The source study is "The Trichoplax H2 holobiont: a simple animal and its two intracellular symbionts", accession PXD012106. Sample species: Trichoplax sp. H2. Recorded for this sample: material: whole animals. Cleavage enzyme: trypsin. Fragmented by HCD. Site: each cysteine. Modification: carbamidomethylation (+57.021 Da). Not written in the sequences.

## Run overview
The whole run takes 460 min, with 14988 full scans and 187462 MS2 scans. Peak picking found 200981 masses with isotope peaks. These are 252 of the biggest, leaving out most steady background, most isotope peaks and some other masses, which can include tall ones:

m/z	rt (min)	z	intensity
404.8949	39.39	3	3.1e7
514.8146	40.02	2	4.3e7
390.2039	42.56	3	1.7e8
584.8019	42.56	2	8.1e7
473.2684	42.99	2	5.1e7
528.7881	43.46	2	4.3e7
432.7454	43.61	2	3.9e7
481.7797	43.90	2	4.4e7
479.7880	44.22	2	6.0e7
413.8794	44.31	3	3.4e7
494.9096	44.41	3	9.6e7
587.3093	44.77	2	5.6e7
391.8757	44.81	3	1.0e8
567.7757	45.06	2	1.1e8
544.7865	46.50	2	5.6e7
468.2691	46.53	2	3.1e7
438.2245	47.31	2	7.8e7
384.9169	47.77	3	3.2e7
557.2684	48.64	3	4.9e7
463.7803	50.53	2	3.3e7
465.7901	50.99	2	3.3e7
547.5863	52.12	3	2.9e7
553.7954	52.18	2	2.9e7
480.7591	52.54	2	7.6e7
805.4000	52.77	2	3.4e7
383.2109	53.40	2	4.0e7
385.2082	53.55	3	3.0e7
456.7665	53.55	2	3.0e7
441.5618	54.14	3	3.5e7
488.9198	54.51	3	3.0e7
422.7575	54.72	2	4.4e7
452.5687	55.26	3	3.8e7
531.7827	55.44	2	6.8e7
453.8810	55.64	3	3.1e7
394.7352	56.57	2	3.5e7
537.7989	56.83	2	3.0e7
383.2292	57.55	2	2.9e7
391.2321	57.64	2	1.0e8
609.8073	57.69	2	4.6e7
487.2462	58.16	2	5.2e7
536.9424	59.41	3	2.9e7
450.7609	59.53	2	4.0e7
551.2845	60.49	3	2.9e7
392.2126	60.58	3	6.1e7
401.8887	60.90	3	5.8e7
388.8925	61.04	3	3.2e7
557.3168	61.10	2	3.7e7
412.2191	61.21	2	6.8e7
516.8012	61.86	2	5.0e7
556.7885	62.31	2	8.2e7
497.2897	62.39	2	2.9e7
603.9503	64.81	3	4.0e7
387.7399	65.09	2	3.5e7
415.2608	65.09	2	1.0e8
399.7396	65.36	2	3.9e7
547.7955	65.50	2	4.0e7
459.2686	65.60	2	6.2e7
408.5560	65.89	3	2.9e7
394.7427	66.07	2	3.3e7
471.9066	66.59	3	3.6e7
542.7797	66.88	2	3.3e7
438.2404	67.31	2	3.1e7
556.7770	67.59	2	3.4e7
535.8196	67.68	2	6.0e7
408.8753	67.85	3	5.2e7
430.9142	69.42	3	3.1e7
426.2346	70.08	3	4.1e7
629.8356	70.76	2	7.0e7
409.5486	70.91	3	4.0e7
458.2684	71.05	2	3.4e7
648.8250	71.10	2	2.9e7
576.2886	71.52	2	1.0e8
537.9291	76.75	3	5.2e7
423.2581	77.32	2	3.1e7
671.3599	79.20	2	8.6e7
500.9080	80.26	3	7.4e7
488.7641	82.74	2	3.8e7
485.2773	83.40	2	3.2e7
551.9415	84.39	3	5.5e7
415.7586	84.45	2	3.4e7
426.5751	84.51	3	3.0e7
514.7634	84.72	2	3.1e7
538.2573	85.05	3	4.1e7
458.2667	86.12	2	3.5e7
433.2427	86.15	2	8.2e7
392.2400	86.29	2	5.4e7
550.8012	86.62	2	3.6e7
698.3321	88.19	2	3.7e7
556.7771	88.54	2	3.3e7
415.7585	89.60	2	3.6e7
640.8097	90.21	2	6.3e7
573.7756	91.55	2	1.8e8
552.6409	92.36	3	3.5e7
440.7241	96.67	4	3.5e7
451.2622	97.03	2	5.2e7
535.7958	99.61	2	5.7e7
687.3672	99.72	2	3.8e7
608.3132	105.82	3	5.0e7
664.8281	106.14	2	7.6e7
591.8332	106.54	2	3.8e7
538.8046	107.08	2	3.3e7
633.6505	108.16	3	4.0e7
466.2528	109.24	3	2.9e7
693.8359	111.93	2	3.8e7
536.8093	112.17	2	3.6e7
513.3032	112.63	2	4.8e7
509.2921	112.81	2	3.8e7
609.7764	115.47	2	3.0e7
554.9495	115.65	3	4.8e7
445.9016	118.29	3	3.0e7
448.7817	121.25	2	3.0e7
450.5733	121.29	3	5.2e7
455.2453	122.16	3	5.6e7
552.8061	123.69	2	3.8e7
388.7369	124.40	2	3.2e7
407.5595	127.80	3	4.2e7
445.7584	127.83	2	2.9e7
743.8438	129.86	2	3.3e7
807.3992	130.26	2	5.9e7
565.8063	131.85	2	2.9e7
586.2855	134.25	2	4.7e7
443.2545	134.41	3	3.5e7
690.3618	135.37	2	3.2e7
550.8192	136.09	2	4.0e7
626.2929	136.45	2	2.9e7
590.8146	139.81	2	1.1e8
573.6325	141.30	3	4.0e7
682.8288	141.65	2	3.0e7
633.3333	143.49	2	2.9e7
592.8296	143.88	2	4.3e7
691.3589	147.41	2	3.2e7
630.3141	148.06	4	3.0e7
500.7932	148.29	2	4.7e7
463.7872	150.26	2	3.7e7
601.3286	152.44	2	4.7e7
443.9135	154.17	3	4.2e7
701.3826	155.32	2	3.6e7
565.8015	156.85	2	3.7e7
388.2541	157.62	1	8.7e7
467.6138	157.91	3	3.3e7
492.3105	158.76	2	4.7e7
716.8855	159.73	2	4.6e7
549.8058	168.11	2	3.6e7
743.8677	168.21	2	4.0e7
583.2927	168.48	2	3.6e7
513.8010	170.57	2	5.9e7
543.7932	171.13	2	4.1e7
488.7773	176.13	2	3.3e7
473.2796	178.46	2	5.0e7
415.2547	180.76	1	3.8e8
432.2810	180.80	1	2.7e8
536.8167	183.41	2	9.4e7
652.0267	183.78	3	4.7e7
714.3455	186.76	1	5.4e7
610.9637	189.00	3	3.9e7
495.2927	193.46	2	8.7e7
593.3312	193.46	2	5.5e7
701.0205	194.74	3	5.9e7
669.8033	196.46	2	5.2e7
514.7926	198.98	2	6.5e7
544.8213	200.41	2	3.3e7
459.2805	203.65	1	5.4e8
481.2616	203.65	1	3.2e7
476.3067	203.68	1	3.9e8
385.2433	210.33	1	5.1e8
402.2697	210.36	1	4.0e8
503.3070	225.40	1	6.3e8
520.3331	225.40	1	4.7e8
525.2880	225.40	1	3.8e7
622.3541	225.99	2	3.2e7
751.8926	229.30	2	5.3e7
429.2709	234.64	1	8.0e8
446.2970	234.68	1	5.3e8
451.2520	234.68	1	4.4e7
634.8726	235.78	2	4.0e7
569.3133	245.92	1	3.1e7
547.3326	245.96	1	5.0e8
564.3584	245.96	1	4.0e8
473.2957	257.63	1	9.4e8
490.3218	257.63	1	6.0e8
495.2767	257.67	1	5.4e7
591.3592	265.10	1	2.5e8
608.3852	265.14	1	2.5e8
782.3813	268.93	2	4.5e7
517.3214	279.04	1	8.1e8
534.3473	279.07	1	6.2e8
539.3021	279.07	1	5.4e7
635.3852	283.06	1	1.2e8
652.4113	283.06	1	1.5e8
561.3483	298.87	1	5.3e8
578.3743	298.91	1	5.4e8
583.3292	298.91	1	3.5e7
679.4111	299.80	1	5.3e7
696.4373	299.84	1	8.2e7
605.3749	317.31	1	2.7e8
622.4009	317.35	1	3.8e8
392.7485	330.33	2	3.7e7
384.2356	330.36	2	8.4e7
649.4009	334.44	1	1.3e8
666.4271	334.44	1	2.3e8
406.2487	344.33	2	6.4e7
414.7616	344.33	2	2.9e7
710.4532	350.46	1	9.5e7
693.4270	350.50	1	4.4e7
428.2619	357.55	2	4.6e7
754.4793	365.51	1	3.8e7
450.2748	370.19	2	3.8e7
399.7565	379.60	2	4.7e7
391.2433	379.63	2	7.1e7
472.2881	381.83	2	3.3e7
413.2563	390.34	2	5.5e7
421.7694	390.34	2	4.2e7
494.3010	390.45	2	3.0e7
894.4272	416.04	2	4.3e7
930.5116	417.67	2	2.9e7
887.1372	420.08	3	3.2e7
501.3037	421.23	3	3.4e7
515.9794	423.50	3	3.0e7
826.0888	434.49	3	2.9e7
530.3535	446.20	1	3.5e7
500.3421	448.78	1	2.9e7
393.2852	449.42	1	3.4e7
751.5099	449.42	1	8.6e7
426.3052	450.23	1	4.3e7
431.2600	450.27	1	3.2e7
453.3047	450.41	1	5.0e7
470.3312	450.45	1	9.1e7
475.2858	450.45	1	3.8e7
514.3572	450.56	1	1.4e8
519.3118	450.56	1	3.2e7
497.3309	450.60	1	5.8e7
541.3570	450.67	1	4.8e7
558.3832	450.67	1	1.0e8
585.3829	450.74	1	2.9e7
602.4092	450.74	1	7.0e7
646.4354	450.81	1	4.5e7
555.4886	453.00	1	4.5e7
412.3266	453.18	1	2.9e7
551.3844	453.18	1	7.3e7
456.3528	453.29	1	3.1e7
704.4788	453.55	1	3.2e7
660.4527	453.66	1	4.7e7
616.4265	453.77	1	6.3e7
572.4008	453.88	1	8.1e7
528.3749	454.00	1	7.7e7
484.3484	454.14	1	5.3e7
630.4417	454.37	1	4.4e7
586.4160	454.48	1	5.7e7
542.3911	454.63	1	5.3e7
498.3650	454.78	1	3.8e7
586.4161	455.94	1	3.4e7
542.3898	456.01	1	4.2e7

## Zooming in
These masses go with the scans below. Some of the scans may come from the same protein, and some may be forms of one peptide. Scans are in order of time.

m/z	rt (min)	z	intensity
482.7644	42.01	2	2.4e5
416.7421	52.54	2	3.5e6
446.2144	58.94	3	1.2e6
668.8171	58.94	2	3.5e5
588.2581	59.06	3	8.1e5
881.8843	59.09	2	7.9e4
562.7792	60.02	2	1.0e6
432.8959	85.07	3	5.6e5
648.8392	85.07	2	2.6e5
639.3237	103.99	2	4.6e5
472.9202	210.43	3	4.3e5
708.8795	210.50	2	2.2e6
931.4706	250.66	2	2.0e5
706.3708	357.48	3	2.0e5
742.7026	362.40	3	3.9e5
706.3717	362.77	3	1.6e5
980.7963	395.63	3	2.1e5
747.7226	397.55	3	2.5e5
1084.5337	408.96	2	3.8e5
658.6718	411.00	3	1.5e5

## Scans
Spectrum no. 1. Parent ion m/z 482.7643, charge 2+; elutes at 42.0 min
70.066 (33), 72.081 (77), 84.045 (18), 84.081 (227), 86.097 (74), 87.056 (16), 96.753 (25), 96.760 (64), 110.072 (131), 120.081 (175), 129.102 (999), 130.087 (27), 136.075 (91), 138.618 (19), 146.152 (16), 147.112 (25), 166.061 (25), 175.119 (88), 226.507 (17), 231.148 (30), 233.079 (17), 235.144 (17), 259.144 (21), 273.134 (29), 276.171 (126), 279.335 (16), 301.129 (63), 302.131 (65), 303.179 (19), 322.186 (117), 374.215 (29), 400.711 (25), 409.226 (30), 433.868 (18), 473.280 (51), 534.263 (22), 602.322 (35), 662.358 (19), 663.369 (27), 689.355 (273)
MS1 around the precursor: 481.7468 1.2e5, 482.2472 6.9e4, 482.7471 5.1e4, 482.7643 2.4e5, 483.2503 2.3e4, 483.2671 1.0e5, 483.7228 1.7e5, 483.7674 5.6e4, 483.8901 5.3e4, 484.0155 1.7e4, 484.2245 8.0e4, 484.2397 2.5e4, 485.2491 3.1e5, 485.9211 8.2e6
Fragment ions:
y1+	175.119
y3+	303.179
y4+	374.215
y5+	473.280
y6+	602.322
y7+	689.355
y8++	409.226
b2+	276.171
b6+	662.358
y8-NH3++	400.711
b2-NH3+	259.144
imm. V	72.081
imm. E-H2O	84.045
imm. K-NH3	84.081
imm. F	120.081
Proposed peptides:
* FKSEVAAGR (confidence 99%)
From: EF-hand domain-containing protein (TRIADDRAFT_54774, B3RSY7, Trichoplax adhaerens)

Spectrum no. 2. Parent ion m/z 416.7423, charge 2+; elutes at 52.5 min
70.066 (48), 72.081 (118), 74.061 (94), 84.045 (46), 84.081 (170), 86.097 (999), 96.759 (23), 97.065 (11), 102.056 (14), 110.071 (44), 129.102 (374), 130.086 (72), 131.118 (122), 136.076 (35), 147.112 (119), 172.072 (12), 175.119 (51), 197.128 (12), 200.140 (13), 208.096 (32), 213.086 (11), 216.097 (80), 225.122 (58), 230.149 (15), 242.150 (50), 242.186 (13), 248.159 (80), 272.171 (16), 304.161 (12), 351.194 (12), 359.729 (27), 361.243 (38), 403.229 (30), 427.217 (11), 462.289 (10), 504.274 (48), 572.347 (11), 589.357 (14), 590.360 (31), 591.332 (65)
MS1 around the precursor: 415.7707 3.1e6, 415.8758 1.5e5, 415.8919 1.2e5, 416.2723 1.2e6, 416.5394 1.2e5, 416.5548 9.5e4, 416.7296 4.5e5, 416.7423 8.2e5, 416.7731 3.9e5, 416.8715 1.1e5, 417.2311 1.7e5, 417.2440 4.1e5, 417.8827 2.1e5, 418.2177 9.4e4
Fragment ions:
y1+	147.112
y2+	248.159
y3+	361.243
y4+	462.289
y5+	591.332
b2+	242.150
y1-H2O+	129.102
y1-NH3+	130.086
y2-H2O+	230.149
y6-H2O++	351.194
b2-NH3+	225.122
imm. T	74.061
imm. E-H2O	84.045
imm. K-NH3	84.081
imm. L/I	86.097
imm. E	102.056
Proposed peptides:
* LQETITK (confidence 80%)
* LQETLTK (confidence 20%)
The I/L forms fit the peaks equally well.
From: Ubiquitin carboxyl-terminal hydrolase (TRIADDRAFT_50530, B3S1G1, Trichoplax adhaerens)

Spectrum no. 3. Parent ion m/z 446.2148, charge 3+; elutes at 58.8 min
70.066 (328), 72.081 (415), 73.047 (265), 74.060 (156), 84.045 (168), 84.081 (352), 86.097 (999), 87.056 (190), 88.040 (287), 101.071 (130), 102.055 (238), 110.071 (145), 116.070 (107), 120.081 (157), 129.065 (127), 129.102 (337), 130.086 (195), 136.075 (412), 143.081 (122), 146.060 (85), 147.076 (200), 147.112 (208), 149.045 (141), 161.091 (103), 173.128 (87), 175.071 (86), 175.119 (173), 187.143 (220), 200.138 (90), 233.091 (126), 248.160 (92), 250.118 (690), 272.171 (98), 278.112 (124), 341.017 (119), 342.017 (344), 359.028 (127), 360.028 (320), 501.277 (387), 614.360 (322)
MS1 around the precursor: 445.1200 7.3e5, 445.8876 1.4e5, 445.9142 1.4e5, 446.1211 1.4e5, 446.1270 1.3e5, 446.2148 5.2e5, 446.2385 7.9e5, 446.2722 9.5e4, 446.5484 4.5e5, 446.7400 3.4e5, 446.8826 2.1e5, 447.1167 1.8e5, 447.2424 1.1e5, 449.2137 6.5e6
Fragment ions:
y1+	147.112
y1++	74.060
y2+	248.160
b2+	175.071
y1-H2O+	129.102
y1-NH3+	130.086
y2-NH3++	116.070
a2+	147.076
imm. V	72.081
imm. K-NH3	84.081
imm. N	87.056
imm. H	110.071
imm. Y	136.075
Proposed peptides:
* SSNSGHYVAWTK (confidence 90%)
From: Ubiquitin carboxyl-terminal hydrolase (TRIADDRAFT_50530, B3S1G1, Trichoplax adhaerens)

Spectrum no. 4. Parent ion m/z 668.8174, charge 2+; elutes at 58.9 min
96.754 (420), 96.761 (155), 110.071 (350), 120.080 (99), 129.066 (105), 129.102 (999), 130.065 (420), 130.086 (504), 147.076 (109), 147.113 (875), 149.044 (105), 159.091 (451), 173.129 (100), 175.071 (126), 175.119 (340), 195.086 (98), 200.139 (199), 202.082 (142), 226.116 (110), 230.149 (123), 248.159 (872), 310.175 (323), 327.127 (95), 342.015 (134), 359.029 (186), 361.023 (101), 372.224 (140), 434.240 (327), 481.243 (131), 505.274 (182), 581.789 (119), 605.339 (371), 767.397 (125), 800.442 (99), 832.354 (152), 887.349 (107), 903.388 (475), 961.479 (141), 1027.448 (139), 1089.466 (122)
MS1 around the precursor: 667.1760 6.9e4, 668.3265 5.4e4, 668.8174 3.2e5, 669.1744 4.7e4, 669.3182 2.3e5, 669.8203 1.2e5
Same neutral mass as scan 3, in a different charge state and at about the same time. Shared peaks include scan 3's b2+, y1+ and y2+.
Fragment ions:
y1+	147.113
y2+	248.159
y3+	434.240
y4+	505.274
y6+	767.397
y8+	961.479
y8++	481.243
y10++	581.789
b2+	175.071
b8+	832.354
b9+	903.388
b10+	1089.466
y1-H2O+	129.102
y1-NH3+	130.086
y2-H2O+	230.149
a2+	147.076
int(GH)	195.086
int(SN)	202.082
imm. H	110.071
imm. W	159.091
Proposed peptides:
* SSNSGHYVAWTK (confidence 99%)
From: Ubiquitin carboxyl-terminal hydrolase (TRIADDRAFT_50530, B3S1G1, Trichoplax adhaerens)

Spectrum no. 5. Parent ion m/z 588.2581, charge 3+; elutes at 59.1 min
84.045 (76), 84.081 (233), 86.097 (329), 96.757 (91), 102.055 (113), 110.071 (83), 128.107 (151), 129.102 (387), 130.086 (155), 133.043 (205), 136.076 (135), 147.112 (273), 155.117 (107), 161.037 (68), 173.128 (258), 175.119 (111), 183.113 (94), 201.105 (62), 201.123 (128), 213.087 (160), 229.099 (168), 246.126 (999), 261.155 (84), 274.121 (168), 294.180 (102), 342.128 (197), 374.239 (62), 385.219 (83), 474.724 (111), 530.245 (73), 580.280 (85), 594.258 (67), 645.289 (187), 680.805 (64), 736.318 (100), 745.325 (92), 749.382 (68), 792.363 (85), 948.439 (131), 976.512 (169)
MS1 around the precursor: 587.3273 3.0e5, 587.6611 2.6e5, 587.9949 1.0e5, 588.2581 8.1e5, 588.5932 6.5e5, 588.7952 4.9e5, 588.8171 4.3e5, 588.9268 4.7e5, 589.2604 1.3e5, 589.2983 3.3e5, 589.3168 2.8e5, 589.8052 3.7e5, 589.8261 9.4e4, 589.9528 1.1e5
Fragment ions:
y1+	147.112
y5+	594.258
y8+	948.439
y8++	474.724
y11++	645.289
y12++	680.805
y13++	745.325
b2+	274.121
y1-H2O+	129.102
y1-NH3+	130.086
y9-H2O++	530.245
y13-H2O++	736.318
a1+	133.043
a2+	246.126
int(PD)	213.087
int(PDE)	342.128
imm. E-H2O	84.045
imm. K-NH3	84.081
imm. L/I	86.097
imm. E	102.055
Proposed peptides:
* CIEAPDEPEKCSAEK (confidence 90%)
From: Ubiquitin carboxyl-terminal hydrolase (TRIADDRAFT_50530, B3S1G1, Trichoplax adhaerens)

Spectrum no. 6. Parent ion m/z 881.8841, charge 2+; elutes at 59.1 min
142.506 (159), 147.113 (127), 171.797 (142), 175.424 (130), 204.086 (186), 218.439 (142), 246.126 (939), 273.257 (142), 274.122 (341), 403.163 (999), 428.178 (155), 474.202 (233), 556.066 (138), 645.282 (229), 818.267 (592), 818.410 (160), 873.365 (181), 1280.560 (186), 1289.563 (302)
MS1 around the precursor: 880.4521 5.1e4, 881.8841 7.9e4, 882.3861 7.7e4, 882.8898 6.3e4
Same neutral mass as scan 5, at another charge and at about the same time. Shared peaks include that scan's b2+, y1+ and y11++.
Fragment ions:
y1+	147.113
y11+	1289.563
y11++	645.282
b2+	274.122
b3+	403.163
b4+	474.202
a2+	246.126
precursor-NH3++	873.365
Proposed peptides:
* CIEAPDEPEKCSAEK (confidence 90%)
From: Ubiquitin carboxyl-terminal hydrolase (TRIADDRAFT_50530, B3S1G1, Trichoplax adhaerens)

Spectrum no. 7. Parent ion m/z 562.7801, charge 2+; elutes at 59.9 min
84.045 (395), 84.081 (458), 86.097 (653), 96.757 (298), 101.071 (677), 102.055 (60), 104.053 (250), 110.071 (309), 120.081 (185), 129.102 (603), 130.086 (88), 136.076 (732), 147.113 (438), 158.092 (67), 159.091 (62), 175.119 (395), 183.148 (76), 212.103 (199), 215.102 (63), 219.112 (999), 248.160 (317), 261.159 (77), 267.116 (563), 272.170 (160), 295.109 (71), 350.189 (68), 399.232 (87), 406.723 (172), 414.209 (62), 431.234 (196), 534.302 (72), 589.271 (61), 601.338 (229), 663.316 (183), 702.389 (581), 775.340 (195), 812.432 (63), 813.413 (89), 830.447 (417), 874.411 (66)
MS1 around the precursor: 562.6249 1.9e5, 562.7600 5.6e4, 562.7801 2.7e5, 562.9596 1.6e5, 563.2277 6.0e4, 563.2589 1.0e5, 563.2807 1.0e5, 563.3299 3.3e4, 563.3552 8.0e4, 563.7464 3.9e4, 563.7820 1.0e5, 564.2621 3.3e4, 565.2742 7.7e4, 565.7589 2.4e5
Fragment ions:
y1+	175.119
y3+	431.234
y5+	601.338
y6+	702.389
y7+	830.447
b2+	295.109
y1-NH3+	158.092
y3-NH3+	414.209
y7-H2O+	812.432
y7-NH3+	813.413
y7-H2O++	406.723
a2+	267.116
imm. Q-NH3	84.045
imm. L/I	86.097
imm. Q	101.071
imm. M	104.053
imm. Y	136.076
Proposed peptides:
* YMQTGIQQR (confidence 99%)
From: Ubiquitin carboxyl-terminal hydrolase (TRIADDRAFT_50530, B3S1G1, Trichoplax adhaerens)

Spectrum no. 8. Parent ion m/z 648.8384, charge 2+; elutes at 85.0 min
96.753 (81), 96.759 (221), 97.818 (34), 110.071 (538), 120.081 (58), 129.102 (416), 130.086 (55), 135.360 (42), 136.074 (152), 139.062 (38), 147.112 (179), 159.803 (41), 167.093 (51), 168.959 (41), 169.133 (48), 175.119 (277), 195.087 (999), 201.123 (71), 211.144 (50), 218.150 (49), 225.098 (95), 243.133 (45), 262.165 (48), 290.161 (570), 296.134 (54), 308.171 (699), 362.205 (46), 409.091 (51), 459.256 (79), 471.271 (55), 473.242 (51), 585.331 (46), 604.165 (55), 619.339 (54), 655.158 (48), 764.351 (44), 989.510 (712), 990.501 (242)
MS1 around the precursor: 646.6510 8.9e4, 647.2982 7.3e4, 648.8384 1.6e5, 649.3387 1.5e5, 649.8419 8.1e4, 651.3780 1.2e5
Fragment ions:
y1+	147.112
y2+	218.150
y4+	362.205
y7+	619.339
y10+	989.510
b2+	195.087
b3+	308.171
y1-H2O+	129.102
y1-NH3+	130.086
y2-NH3+	201.123
b3-H2O+	290.161
a2+	167.093
int(IP)	211.144
imm. H	110.071
Proposed peptides:
* HGIPICVASGSAK (confidence 99%)
From: pseudouridine 5'-phosphatase (TRIADDRAFT_33235, B3SCH6, Trichoplax adhaerens)

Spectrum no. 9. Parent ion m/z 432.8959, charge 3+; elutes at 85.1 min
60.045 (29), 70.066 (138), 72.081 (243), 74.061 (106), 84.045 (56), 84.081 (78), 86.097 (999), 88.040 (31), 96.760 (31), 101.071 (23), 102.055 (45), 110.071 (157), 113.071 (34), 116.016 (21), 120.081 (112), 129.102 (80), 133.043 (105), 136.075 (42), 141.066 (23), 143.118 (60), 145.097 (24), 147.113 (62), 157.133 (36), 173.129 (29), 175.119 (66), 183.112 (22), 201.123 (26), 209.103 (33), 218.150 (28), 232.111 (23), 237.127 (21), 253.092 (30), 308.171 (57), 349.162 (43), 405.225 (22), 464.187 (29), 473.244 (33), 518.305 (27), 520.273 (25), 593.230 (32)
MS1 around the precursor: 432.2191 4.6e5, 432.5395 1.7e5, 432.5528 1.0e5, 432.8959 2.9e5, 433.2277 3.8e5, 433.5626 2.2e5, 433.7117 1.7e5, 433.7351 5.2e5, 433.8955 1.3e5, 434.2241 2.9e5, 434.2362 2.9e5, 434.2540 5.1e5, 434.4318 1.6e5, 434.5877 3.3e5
The same neutral mass as scan 8, at another charge and at about the same time. The peaks in common include that scan's b3+, y1+ and y2+.
Fragment ions:
y1+	147.113
y1++	74.061
y2+	218.150
y6+	520.273
b3+	308.171
b4+	405.225
b5+	518.305
y1-H2O+	129.102
y2-NH3+	201.123
imm. S	60.045
imm. P	70.066
imm. V	72.081
imm. K-NH3	84.081
imm. L/I	86.097
imm. H	110.071
imm. C(cam)	133.043
Proposed peptides:
* HGIPICVASGSAK (confidence 99%)
From: pseudouridine 5'-phosphatase (TRIADDRAFT_33235, B3SCH6, Trichoplax adhaerens)

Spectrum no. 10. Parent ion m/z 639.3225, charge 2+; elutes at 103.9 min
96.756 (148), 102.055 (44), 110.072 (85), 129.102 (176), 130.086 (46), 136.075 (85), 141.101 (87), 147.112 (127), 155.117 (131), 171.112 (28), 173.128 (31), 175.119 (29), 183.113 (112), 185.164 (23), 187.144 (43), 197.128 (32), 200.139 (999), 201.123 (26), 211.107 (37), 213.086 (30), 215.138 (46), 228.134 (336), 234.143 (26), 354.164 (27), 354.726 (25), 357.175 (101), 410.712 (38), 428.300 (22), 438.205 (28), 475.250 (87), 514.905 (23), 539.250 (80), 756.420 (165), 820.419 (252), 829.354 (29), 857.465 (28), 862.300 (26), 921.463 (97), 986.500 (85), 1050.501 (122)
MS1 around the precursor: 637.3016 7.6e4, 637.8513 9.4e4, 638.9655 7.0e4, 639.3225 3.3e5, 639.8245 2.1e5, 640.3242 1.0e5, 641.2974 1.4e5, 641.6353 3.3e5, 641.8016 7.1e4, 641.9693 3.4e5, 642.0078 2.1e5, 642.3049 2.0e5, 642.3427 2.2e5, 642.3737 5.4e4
Fragment ions: none made
Proposed peptides: not identified

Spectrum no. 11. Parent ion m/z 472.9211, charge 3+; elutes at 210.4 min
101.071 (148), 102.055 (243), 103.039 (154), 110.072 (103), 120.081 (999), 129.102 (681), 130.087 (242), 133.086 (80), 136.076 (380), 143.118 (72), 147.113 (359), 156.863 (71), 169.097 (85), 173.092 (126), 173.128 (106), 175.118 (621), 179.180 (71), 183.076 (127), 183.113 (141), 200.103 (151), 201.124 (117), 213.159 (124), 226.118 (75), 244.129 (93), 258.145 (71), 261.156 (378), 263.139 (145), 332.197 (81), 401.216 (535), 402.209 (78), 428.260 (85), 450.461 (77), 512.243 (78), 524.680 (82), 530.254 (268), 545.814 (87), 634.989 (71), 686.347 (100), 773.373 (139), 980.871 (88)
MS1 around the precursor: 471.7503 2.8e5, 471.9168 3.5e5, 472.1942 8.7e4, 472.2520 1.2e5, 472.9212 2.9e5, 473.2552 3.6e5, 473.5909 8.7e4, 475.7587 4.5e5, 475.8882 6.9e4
Fragment ions:
y1+	175.118
y3+	401.216
y4+	530.254
y6+	686.347
y7+	773.373
b2+	200.103
y4-H2O+	512.243
b2-NH3+	183.076
int(SGV-H2O)	226.118
int(SGV)	244.129
int(LSG)	258.145
int(IFA)	332.197
imm. Q	101.071
imm. E	102.055
imm. F	120.081
Proposed peptides:
* AQIFALSGVEPER (confidence 99%)
From: Ubiquitin carboxyl-terminal hydrolase (TRIADDRAFT_50530, B3S1G1, Trichoplax adhaerens)

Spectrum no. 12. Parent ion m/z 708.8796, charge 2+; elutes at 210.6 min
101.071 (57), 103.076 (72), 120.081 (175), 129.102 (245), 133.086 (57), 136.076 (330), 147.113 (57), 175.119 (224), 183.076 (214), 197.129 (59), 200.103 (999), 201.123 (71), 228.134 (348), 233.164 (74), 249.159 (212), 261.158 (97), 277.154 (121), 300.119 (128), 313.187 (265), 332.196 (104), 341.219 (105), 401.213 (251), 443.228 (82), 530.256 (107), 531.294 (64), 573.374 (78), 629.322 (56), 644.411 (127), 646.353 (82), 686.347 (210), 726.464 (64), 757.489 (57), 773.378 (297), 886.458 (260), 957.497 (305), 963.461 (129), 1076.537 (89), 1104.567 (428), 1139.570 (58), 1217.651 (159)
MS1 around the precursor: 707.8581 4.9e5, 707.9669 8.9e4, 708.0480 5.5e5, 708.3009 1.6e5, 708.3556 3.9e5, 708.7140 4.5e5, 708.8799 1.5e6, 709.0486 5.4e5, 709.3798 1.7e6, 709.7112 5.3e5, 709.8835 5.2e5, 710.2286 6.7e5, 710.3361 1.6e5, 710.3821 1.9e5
Same neutral mass as scan 11, in a different charge state and at about the same time. The peaks in common include that scan's b2+, y1+, y3+, y4+, y6+ and y7+.
Fragment ions:
y1+	175.119
y3+	401.213
y4+	530.256
y5+	629.322
y6+	686.347
y7+	773.378
y8+	886.458
y9+	957.497
y10+	1104.567
y11+	1217.651
b2+	200.103
b3+	313.187
b5+	531.294
b2-NH3+	183.076
b4-NH3+	443.228
int(LS)	201.123
int(IF-CO)	233.164
int(IF)	261.158
int(IFA)	332.196
imm. Q	101.071
imm. F	120.081
Proposed peptides:
* AQIFALSGVEPER (confidence 99%)
From: Ubiquitin carboxyl-terminal hydrolase (TRIADDRAFT_50530, B3S1G1, Trichoplax adhaerens)

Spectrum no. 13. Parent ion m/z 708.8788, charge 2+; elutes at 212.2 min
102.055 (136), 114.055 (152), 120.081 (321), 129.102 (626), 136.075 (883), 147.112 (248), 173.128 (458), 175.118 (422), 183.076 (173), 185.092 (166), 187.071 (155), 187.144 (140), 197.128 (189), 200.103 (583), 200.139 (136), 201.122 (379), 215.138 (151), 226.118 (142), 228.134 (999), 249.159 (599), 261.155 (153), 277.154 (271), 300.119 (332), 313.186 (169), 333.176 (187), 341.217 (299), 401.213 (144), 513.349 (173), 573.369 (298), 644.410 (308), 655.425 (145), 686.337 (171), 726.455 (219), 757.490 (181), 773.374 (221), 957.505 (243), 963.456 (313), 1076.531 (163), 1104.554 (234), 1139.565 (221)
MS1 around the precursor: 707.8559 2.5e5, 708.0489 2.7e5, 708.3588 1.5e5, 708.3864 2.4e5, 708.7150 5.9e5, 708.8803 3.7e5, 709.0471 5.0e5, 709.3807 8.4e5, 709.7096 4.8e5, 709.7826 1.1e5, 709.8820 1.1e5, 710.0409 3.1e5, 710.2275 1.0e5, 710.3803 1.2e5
Same neutral mass as scan 11, at another charge, but 2 min later. Shared peaks include scan 11's b2+, y1+, y3+, y6+ and y7+.
Fragment ions:
y1+	175.118
y3+	401.213
y6+	686.337
y7+	773.374
y9+	957.505
y10+	1104.554
b2+	200.103
b3+	313.186
b2-NH3+	183.076
imm. E	102.055
imm. F	120.081
Proposed peptides:
* AQIFALSGVEPER (confidence 99%)
From: Ubiquitin carboxyl-terminal hydrolase (TRIADDRAFT_50530, B3S1G1, Trichoplax adhaerens)

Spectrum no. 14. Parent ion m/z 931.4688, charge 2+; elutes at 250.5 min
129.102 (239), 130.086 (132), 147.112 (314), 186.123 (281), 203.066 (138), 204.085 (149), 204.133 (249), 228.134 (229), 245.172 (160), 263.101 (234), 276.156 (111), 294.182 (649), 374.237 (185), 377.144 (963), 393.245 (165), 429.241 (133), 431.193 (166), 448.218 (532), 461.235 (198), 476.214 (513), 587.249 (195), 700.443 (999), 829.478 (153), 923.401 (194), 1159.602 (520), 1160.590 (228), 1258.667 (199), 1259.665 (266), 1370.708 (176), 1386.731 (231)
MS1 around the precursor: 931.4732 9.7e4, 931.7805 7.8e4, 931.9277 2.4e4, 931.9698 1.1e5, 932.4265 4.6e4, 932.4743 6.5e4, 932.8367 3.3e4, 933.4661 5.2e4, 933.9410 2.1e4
Fragment ions:
y1+	147.112
y2+	294.182
y3+	393.245
y6+	700.443
y7+	829.478
y10+	1159.602
y11+	1258.667
y12+	1386.731
b2+	263.101
b3+	377.144
b4+	476.214
y1-H2O+	129.102
y1-NH3+	130.086
b5-NH3+	587.249
a4+	448.218
int(VQ)	228.134
y11+ iso1	1259.665
Proposed peptides:
* FDNVQVNTDEPPLVFK (confidence 99%)
From: Ubiquitin carboxyl-terminal hydrolase (TRIADDRAFT_50530, B3S1G1, Trichoplax adhaerens)

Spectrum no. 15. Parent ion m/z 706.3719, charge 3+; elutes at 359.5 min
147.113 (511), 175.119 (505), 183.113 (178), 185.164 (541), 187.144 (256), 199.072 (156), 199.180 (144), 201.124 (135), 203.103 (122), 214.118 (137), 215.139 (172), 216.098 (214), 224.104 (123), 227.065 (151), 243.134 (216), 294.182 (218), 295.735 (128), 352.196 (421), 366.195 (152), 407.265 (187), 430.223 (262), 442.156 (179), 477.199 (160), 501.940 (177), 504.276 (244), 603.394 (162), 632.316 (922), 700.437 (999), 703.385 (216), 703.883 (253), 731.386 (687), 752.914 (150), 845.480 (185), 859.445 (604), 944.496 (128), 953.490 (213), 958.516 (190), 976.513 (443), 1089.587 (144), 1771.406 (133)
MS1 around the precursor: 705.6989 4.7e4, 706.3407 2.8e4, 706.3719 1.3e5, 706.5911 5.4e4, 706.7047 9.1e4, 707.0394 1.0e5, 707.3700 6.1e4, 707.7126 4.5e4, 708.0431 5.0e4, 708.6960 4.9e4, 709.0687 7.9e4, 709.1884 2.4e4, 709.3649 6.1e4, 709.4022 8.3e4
Against scan 14, this peptide measures about 255.17 Da heavier. Recurring here: scan 14's y1+, y2+ and y6+. Shifted by that mass: that scan's b3+ to 632.316 (b5+ here), b4+ to 731.386 (b6+ here).
Fragment ions:
y1+	147.113
y2+	294.182
y5+	603.394
y6+	700.437
y8+	944.496
b5+	632.316
b6+	731.386
b6++	366.195
b7+	859.445
b7++	430.223
b8+	958.516
a6+	703.385
int(NV)	214.118
int(NT)	216.098
int(PPLV)	407.265
Proposed peptides:
* VRFDNVQVNTDEPPLVFK (confidence 98%)
From: Ubiquitin carboxyl-terminal hydrolase (TRIADDRAFT_50530, B3S1G1, Trichoplax adhaerens)

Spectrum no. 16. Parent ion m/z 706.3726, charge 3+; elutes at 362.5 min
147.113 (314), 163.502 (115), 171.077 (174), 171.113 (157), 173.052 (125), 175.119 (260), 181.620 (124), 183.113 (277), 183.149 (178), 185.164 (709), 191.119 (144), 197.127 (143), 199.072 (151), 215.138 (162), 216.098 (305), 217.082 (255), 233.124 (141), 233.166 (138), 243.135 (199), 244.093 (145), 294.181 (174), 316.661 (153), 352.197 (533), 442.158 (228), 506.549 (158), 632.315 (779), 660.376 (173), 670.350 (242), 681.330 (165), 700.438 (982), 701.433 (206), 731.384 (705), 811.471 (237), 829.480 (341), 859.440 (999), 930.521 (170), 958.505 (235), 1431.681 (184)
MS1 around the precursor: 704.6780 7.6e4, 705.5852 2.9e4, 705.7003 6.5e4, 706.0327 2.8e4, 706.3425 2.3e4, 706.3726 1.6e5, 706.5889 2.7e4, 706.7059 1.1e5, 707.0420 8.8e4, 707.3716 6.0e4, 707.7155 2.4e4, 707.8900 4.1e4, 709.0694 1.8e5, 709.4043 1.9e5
The same precursor as scan 15, but 3 min later. Shared peaks include scan 15's b5+, b6+, b7+, b8+, y1+, y2+ and y6+.
Fragment ions:
y1+	147.113
y2+	294.181
y3++	197.127
y6+	700.438
y7+	829.480
b5+	632.315
b5++	316.661
b6+	731.384
b7+	859.440
b8+	958.505
y7-H2O+	811.471
int(TD-H2O)	199.072
int(NT)	216.098
int(TD)	217.082
Proposed peptides:
* VRFDNVQVNTDEPPLVFK (confidence 99%)
From: Ubiquitin carboxyl-terminal hydrolase (TRIADDRAFT_50530, B3S1G1, Trichoplax adhaerens)

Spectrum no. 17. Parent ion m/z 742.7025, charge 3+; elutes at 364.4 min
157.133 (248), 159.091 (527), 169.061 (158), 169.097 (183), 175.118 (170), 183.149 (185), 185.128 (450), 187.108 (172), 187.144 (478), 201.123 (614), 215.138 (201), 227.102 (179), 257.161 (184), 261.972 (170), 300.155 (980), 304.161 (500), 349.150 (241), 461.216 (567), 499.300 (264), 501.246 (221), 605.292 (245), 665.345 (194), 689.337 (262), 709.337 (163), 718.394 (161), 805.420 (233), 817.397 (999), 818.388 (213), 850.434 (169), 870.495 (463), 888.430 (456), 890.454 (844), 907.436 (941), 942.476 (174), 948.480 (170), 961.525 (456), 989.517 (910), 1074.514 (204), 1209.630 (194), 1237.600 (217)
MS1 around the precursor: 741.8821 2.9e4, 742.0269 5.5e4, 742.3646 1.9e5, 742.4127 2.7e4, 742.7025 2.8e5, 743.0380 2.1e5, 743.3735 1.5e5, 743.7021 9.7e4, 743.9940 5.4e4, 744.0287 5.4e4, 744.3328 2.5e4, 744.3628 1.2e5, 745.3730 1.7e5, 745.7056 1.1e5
Fragment ions: none made
Proposed peptides: not identified

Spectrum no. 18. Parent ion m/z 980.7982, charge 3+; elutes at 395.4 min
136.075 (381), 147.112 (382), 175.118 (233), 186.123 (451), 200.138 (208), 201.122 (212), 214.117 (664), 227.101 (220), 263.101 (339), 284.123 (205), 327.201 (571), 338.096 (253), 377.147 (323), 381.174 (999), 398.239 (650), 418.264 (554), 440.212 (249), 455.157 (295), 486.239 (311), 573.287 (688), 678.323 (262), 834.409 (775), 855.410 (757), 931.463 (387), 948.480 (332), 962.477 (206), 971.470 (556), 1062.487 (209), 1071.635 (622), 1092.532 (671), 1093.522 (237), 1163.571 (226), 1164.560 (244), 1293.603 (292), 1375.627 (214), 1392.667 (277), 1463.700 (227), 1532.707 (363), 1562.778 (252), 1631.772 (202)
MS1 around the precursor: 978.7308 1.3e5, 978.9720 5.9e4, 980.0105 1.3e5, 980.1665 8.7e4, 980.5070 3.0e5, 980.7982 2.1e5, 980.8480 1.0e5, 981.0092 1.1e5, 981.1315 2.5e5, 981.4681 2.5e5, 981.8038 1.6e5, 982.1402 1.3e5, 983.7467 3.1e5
Fragment ions:
y1+	147.112
y7+	678.323
y9+	834.409
y10+	971.470
y10++	486.239
y15+	1532.707
y16+	1631.772
y21++	1092.532
y25+++	855.410
b2+	263.101
b3+	377.147
y2-H2O+	200.138
y2-NH3+	201.122
int(PAD)	284.123
int(NVL)	327.201
int(PPAD)	381.174
int(PENV)	440.212
Proposed peptides:
* FDNPPADPENVLVFEDAVHGVAASCAAK (confidence 90%)
From: pseudouridine 5'-phosphatase (TRIADDRAFT_33235, B3SCH6, Trichoplax adhaerens)

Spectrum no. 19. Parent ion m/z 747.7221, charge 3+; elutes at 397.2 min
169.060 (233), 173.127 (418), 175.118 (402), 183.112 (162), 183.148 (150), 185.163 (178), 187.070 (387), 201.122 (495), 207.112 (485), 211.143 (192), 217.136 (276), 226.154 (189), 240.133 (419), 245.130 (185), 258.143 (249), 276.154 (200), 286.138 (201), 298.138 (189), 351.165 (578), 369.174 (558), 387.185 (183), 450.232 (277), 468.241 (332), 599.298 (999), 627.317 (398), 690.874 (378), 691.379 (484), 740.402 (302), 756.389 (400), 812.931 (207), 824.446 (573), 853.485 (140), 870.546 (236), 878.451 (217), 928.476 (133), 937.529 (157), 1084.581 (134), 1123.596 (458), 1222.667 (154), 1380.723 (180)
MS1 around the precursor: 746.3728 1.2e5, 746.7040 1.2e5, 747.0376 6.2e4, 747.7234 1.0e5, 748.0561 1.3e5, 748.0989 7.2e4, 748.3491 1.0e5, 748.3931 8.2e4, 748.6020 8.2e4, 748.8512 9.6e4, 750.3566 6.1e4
Fragment ions:
y2+	276.154
y5+	599.298
y7+	824.446
y8+	937.529
y10+	1123.596
y11+	1222.667
y13+	1380.723
y13++	690.874
y14++	756.389
y15++	812.931
y16++	878.451
b2+	187.070
b3+	286.138
b4+	387.185
b2-H2O+	169.060
b4-H2O+	369.174
b5-H2O+	468.241
a3+	258.143
int(VT-CO)	173.127
int(VT-H2O)	183.112
int(LP-CO)	183.148
int(VT)	201.122
int(LP)	211.143
int(ML-CO)	217.136
int(PK)	226.154
int(ML)	245.130
y13++ iso1	691.379
Proposed peptides:
* EGVTVMLMGTVGELPKPPEEK (confidence 99%)
From: Ubiquitin carboxyl-terminal hydrolase (TRIADDRAFT_50530, B3S1G1, Trichoplax adhaerens)

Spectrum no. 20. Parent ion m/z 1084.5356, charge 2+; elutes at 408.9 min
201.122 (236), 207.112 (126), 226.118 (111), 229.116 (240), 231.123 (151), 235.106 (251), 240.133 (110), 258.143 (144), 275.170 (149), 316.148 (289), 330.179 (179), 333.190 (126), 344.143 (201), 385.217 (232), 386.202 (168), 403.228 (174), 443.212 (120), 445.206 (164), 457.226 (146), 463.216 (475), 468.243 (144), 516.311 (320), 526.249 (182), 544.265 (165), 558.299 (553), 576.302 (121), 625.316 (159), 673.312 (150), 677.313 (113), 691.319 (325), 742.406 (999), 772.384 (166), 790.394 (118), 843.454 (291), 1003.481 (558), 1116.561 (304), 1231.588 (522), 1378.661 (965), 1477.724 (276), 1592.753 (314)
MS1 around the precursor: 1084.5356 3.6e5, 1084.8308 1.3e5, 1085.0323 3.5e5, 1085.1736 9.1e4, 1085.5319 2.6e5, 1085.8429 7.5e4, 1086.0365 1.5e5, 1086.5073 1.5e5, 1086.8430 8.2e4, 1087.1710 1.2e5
Fragment ions:
y2+	275.170
y3+	403.228
y4+	516.311
y6+	742.406
y7+	843.454
y8+	1003.481
y9+	1116.561
y10+	1231.588
y11+	1378.661
y12+	1477.724
y13+	1592.753
b2+	235.106
b4+	463.216
b5+	576.302
b6+	691.319
b7+	790.394
y2-NH3+	258.143
y3-H2O+	385.217
y3-NH3+	386.202
b3-H2O+	330.179
b4-H2O+	445.206
b6-H2O+	673.312
b7-H2O+	772.384
a2+	207.112
int(SL)	201.122
int(LD)	229.116
int(SLD)	316.148
int(DLD)	344.143
int(DLDV)	443.212
int(LDLD)	457.226
int(PELQ)	468.243
Proposed peptides:
* FSLDLDVFDLCTPELQQK (confidence 99%)
From: Ubiquitin carboxyl-terminal hydrolase (TRIADDRAFT_50530, B3S1G1, Trichoplax adhaerens)

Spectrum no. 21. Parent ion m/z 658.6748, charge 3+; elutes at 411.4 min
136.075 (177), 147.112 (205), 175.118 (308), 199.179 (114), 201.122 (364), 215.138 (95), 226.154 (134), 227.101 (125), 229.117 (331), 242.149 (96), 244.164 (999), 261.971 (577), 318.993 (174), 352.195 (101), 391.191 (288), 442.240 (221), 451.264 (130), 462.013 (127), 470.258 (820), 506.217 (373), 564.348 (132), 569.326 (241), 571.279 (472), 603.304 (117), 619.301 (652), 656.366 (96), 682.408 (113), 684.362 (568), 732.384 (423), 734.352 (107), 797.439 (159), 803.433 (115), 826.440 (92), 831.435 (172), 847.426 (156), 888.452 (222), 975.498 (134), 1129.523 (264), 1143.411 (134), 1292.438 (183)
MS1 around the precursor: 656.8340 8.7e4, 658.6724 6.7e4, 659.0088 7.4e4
Fragment ions:
y1+	175.118
y3+	391.191
y4+	506.217
y5+	619.301
y6+	732.384
b2+	215.138
b3+	352.195
b4+	451.264
b5+	564.348
b7+	826.440
b10+	1129.523
Proposed peptides:
* ITHVIFDMDGLLLDSER (confidence 99%)
From: pseudouridine 5'-phosphatase (TRIADDRAFT_33235, B3SCH6, Trichoplax adhaerens)

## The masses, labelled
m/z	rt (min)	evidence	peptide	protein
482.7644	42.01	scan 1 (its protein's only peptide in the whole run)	FKSEVAAGR	EF-hand domain-containing protein (B3RSY7) (rests on one peptide)
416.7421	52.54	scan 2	LQETITK (I or L uncertain)	Ubiquitin carboxyl-terminal hydrolase (B3S1G1)
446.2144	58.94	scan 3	SSNSGHYVAWTK	Ubiquitin carboxyl-terminal hydrolase (B3S1G1)
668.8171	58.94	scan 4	SSNSGHYVAWTK	Ubiquitin carboxyl-terminal hydrolase (B3S1G1)
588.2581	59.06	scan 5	CIEAPDEPEKCSAEK	Ubiquitin carboxyl-terminal hydrolase (B3S1G1)
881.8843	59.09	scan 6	CIEAPDEPEKCSAEK	Ubiquitin carboxyl-terminal hydrolase (B3S1G1)
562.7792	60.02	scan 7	YMQTGIQQR	Ubiquitin carboxyl-terminal hydrolase (B3S1G1)
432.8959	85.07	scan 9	HGIPICVASGSAK	pseudouridine 5'-phosphatase (B3SCH6)
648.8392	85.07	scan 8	HGIPICVASGSAK	pseudouridine 5'-phosphatase (B3SCH6)
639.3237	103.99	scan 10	unknown	-
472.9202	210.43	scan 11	AQIFALSGVEPER	Ubiquitin carboxyl-terminal hydrolase (B3S1G1)
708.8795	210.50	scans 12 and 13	AQIFALSGVEPER	Ubiquitin carboxyl-terminal hydrolase (B3S1G1)
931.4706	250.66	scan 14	FDNVQVNTDEPPLVFK	Ubiquitin carboxyl-terminal hydrolase (B3S1G1)
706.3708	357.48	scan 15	VRFDNVQVNTDEPPLVFK	Ubiquitin carboxyl-terminal hydrolase (B3S1G1)
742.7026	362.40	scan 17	unknown	-
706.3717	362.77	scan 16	VRFDNVQVNTDEPPLVFK	Ubiquitin carboxyl-terminal hydrolase (B3S1G1)
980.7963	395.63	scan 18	FDNPPADPENVLVFEDAVHGVAASCAAK	pseudouridine 5'-phosphatase (B3SCH6)
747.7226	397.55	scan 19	EGVTVMLMGTVGELPKPPEEK	Ubiquitin carboxyl-terminal hydrolase (B3S1G1)
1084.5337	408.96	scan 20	FSLDLDVFDLCTPELQQK	Ubiquitin carboxyl-terminal hydrolase (B3S1G1)
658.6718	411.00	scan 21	ITHVIFDMDGLLLDSER	pseudouridine 5'-phosphatase (B3SCH6)

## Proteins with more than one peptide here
- Scans 2, 3, 4, 5, 6, 7, 11, 12, 13, 14, 15, 16, 19 and 20: 9 peptides of Ubiquitin carboxyl-terminal hydrolase (TRIADDRAFT_50530, B3S1G1, Trichoplax adhaerens). These scans cover residues 13-43, 66-86, 238-252, 266-281, 330-347 and 403-414 of its 446 residues.
- Scans 8, 9, 18 and 21: 3 peptides of pseudouridine 5'-phosphatase (TRIADDRAFT_33235, B3SCH6, Trichoplax adhaerens). These scans cover residues 5-21, 102-114 and 159-186 of its 227 residues.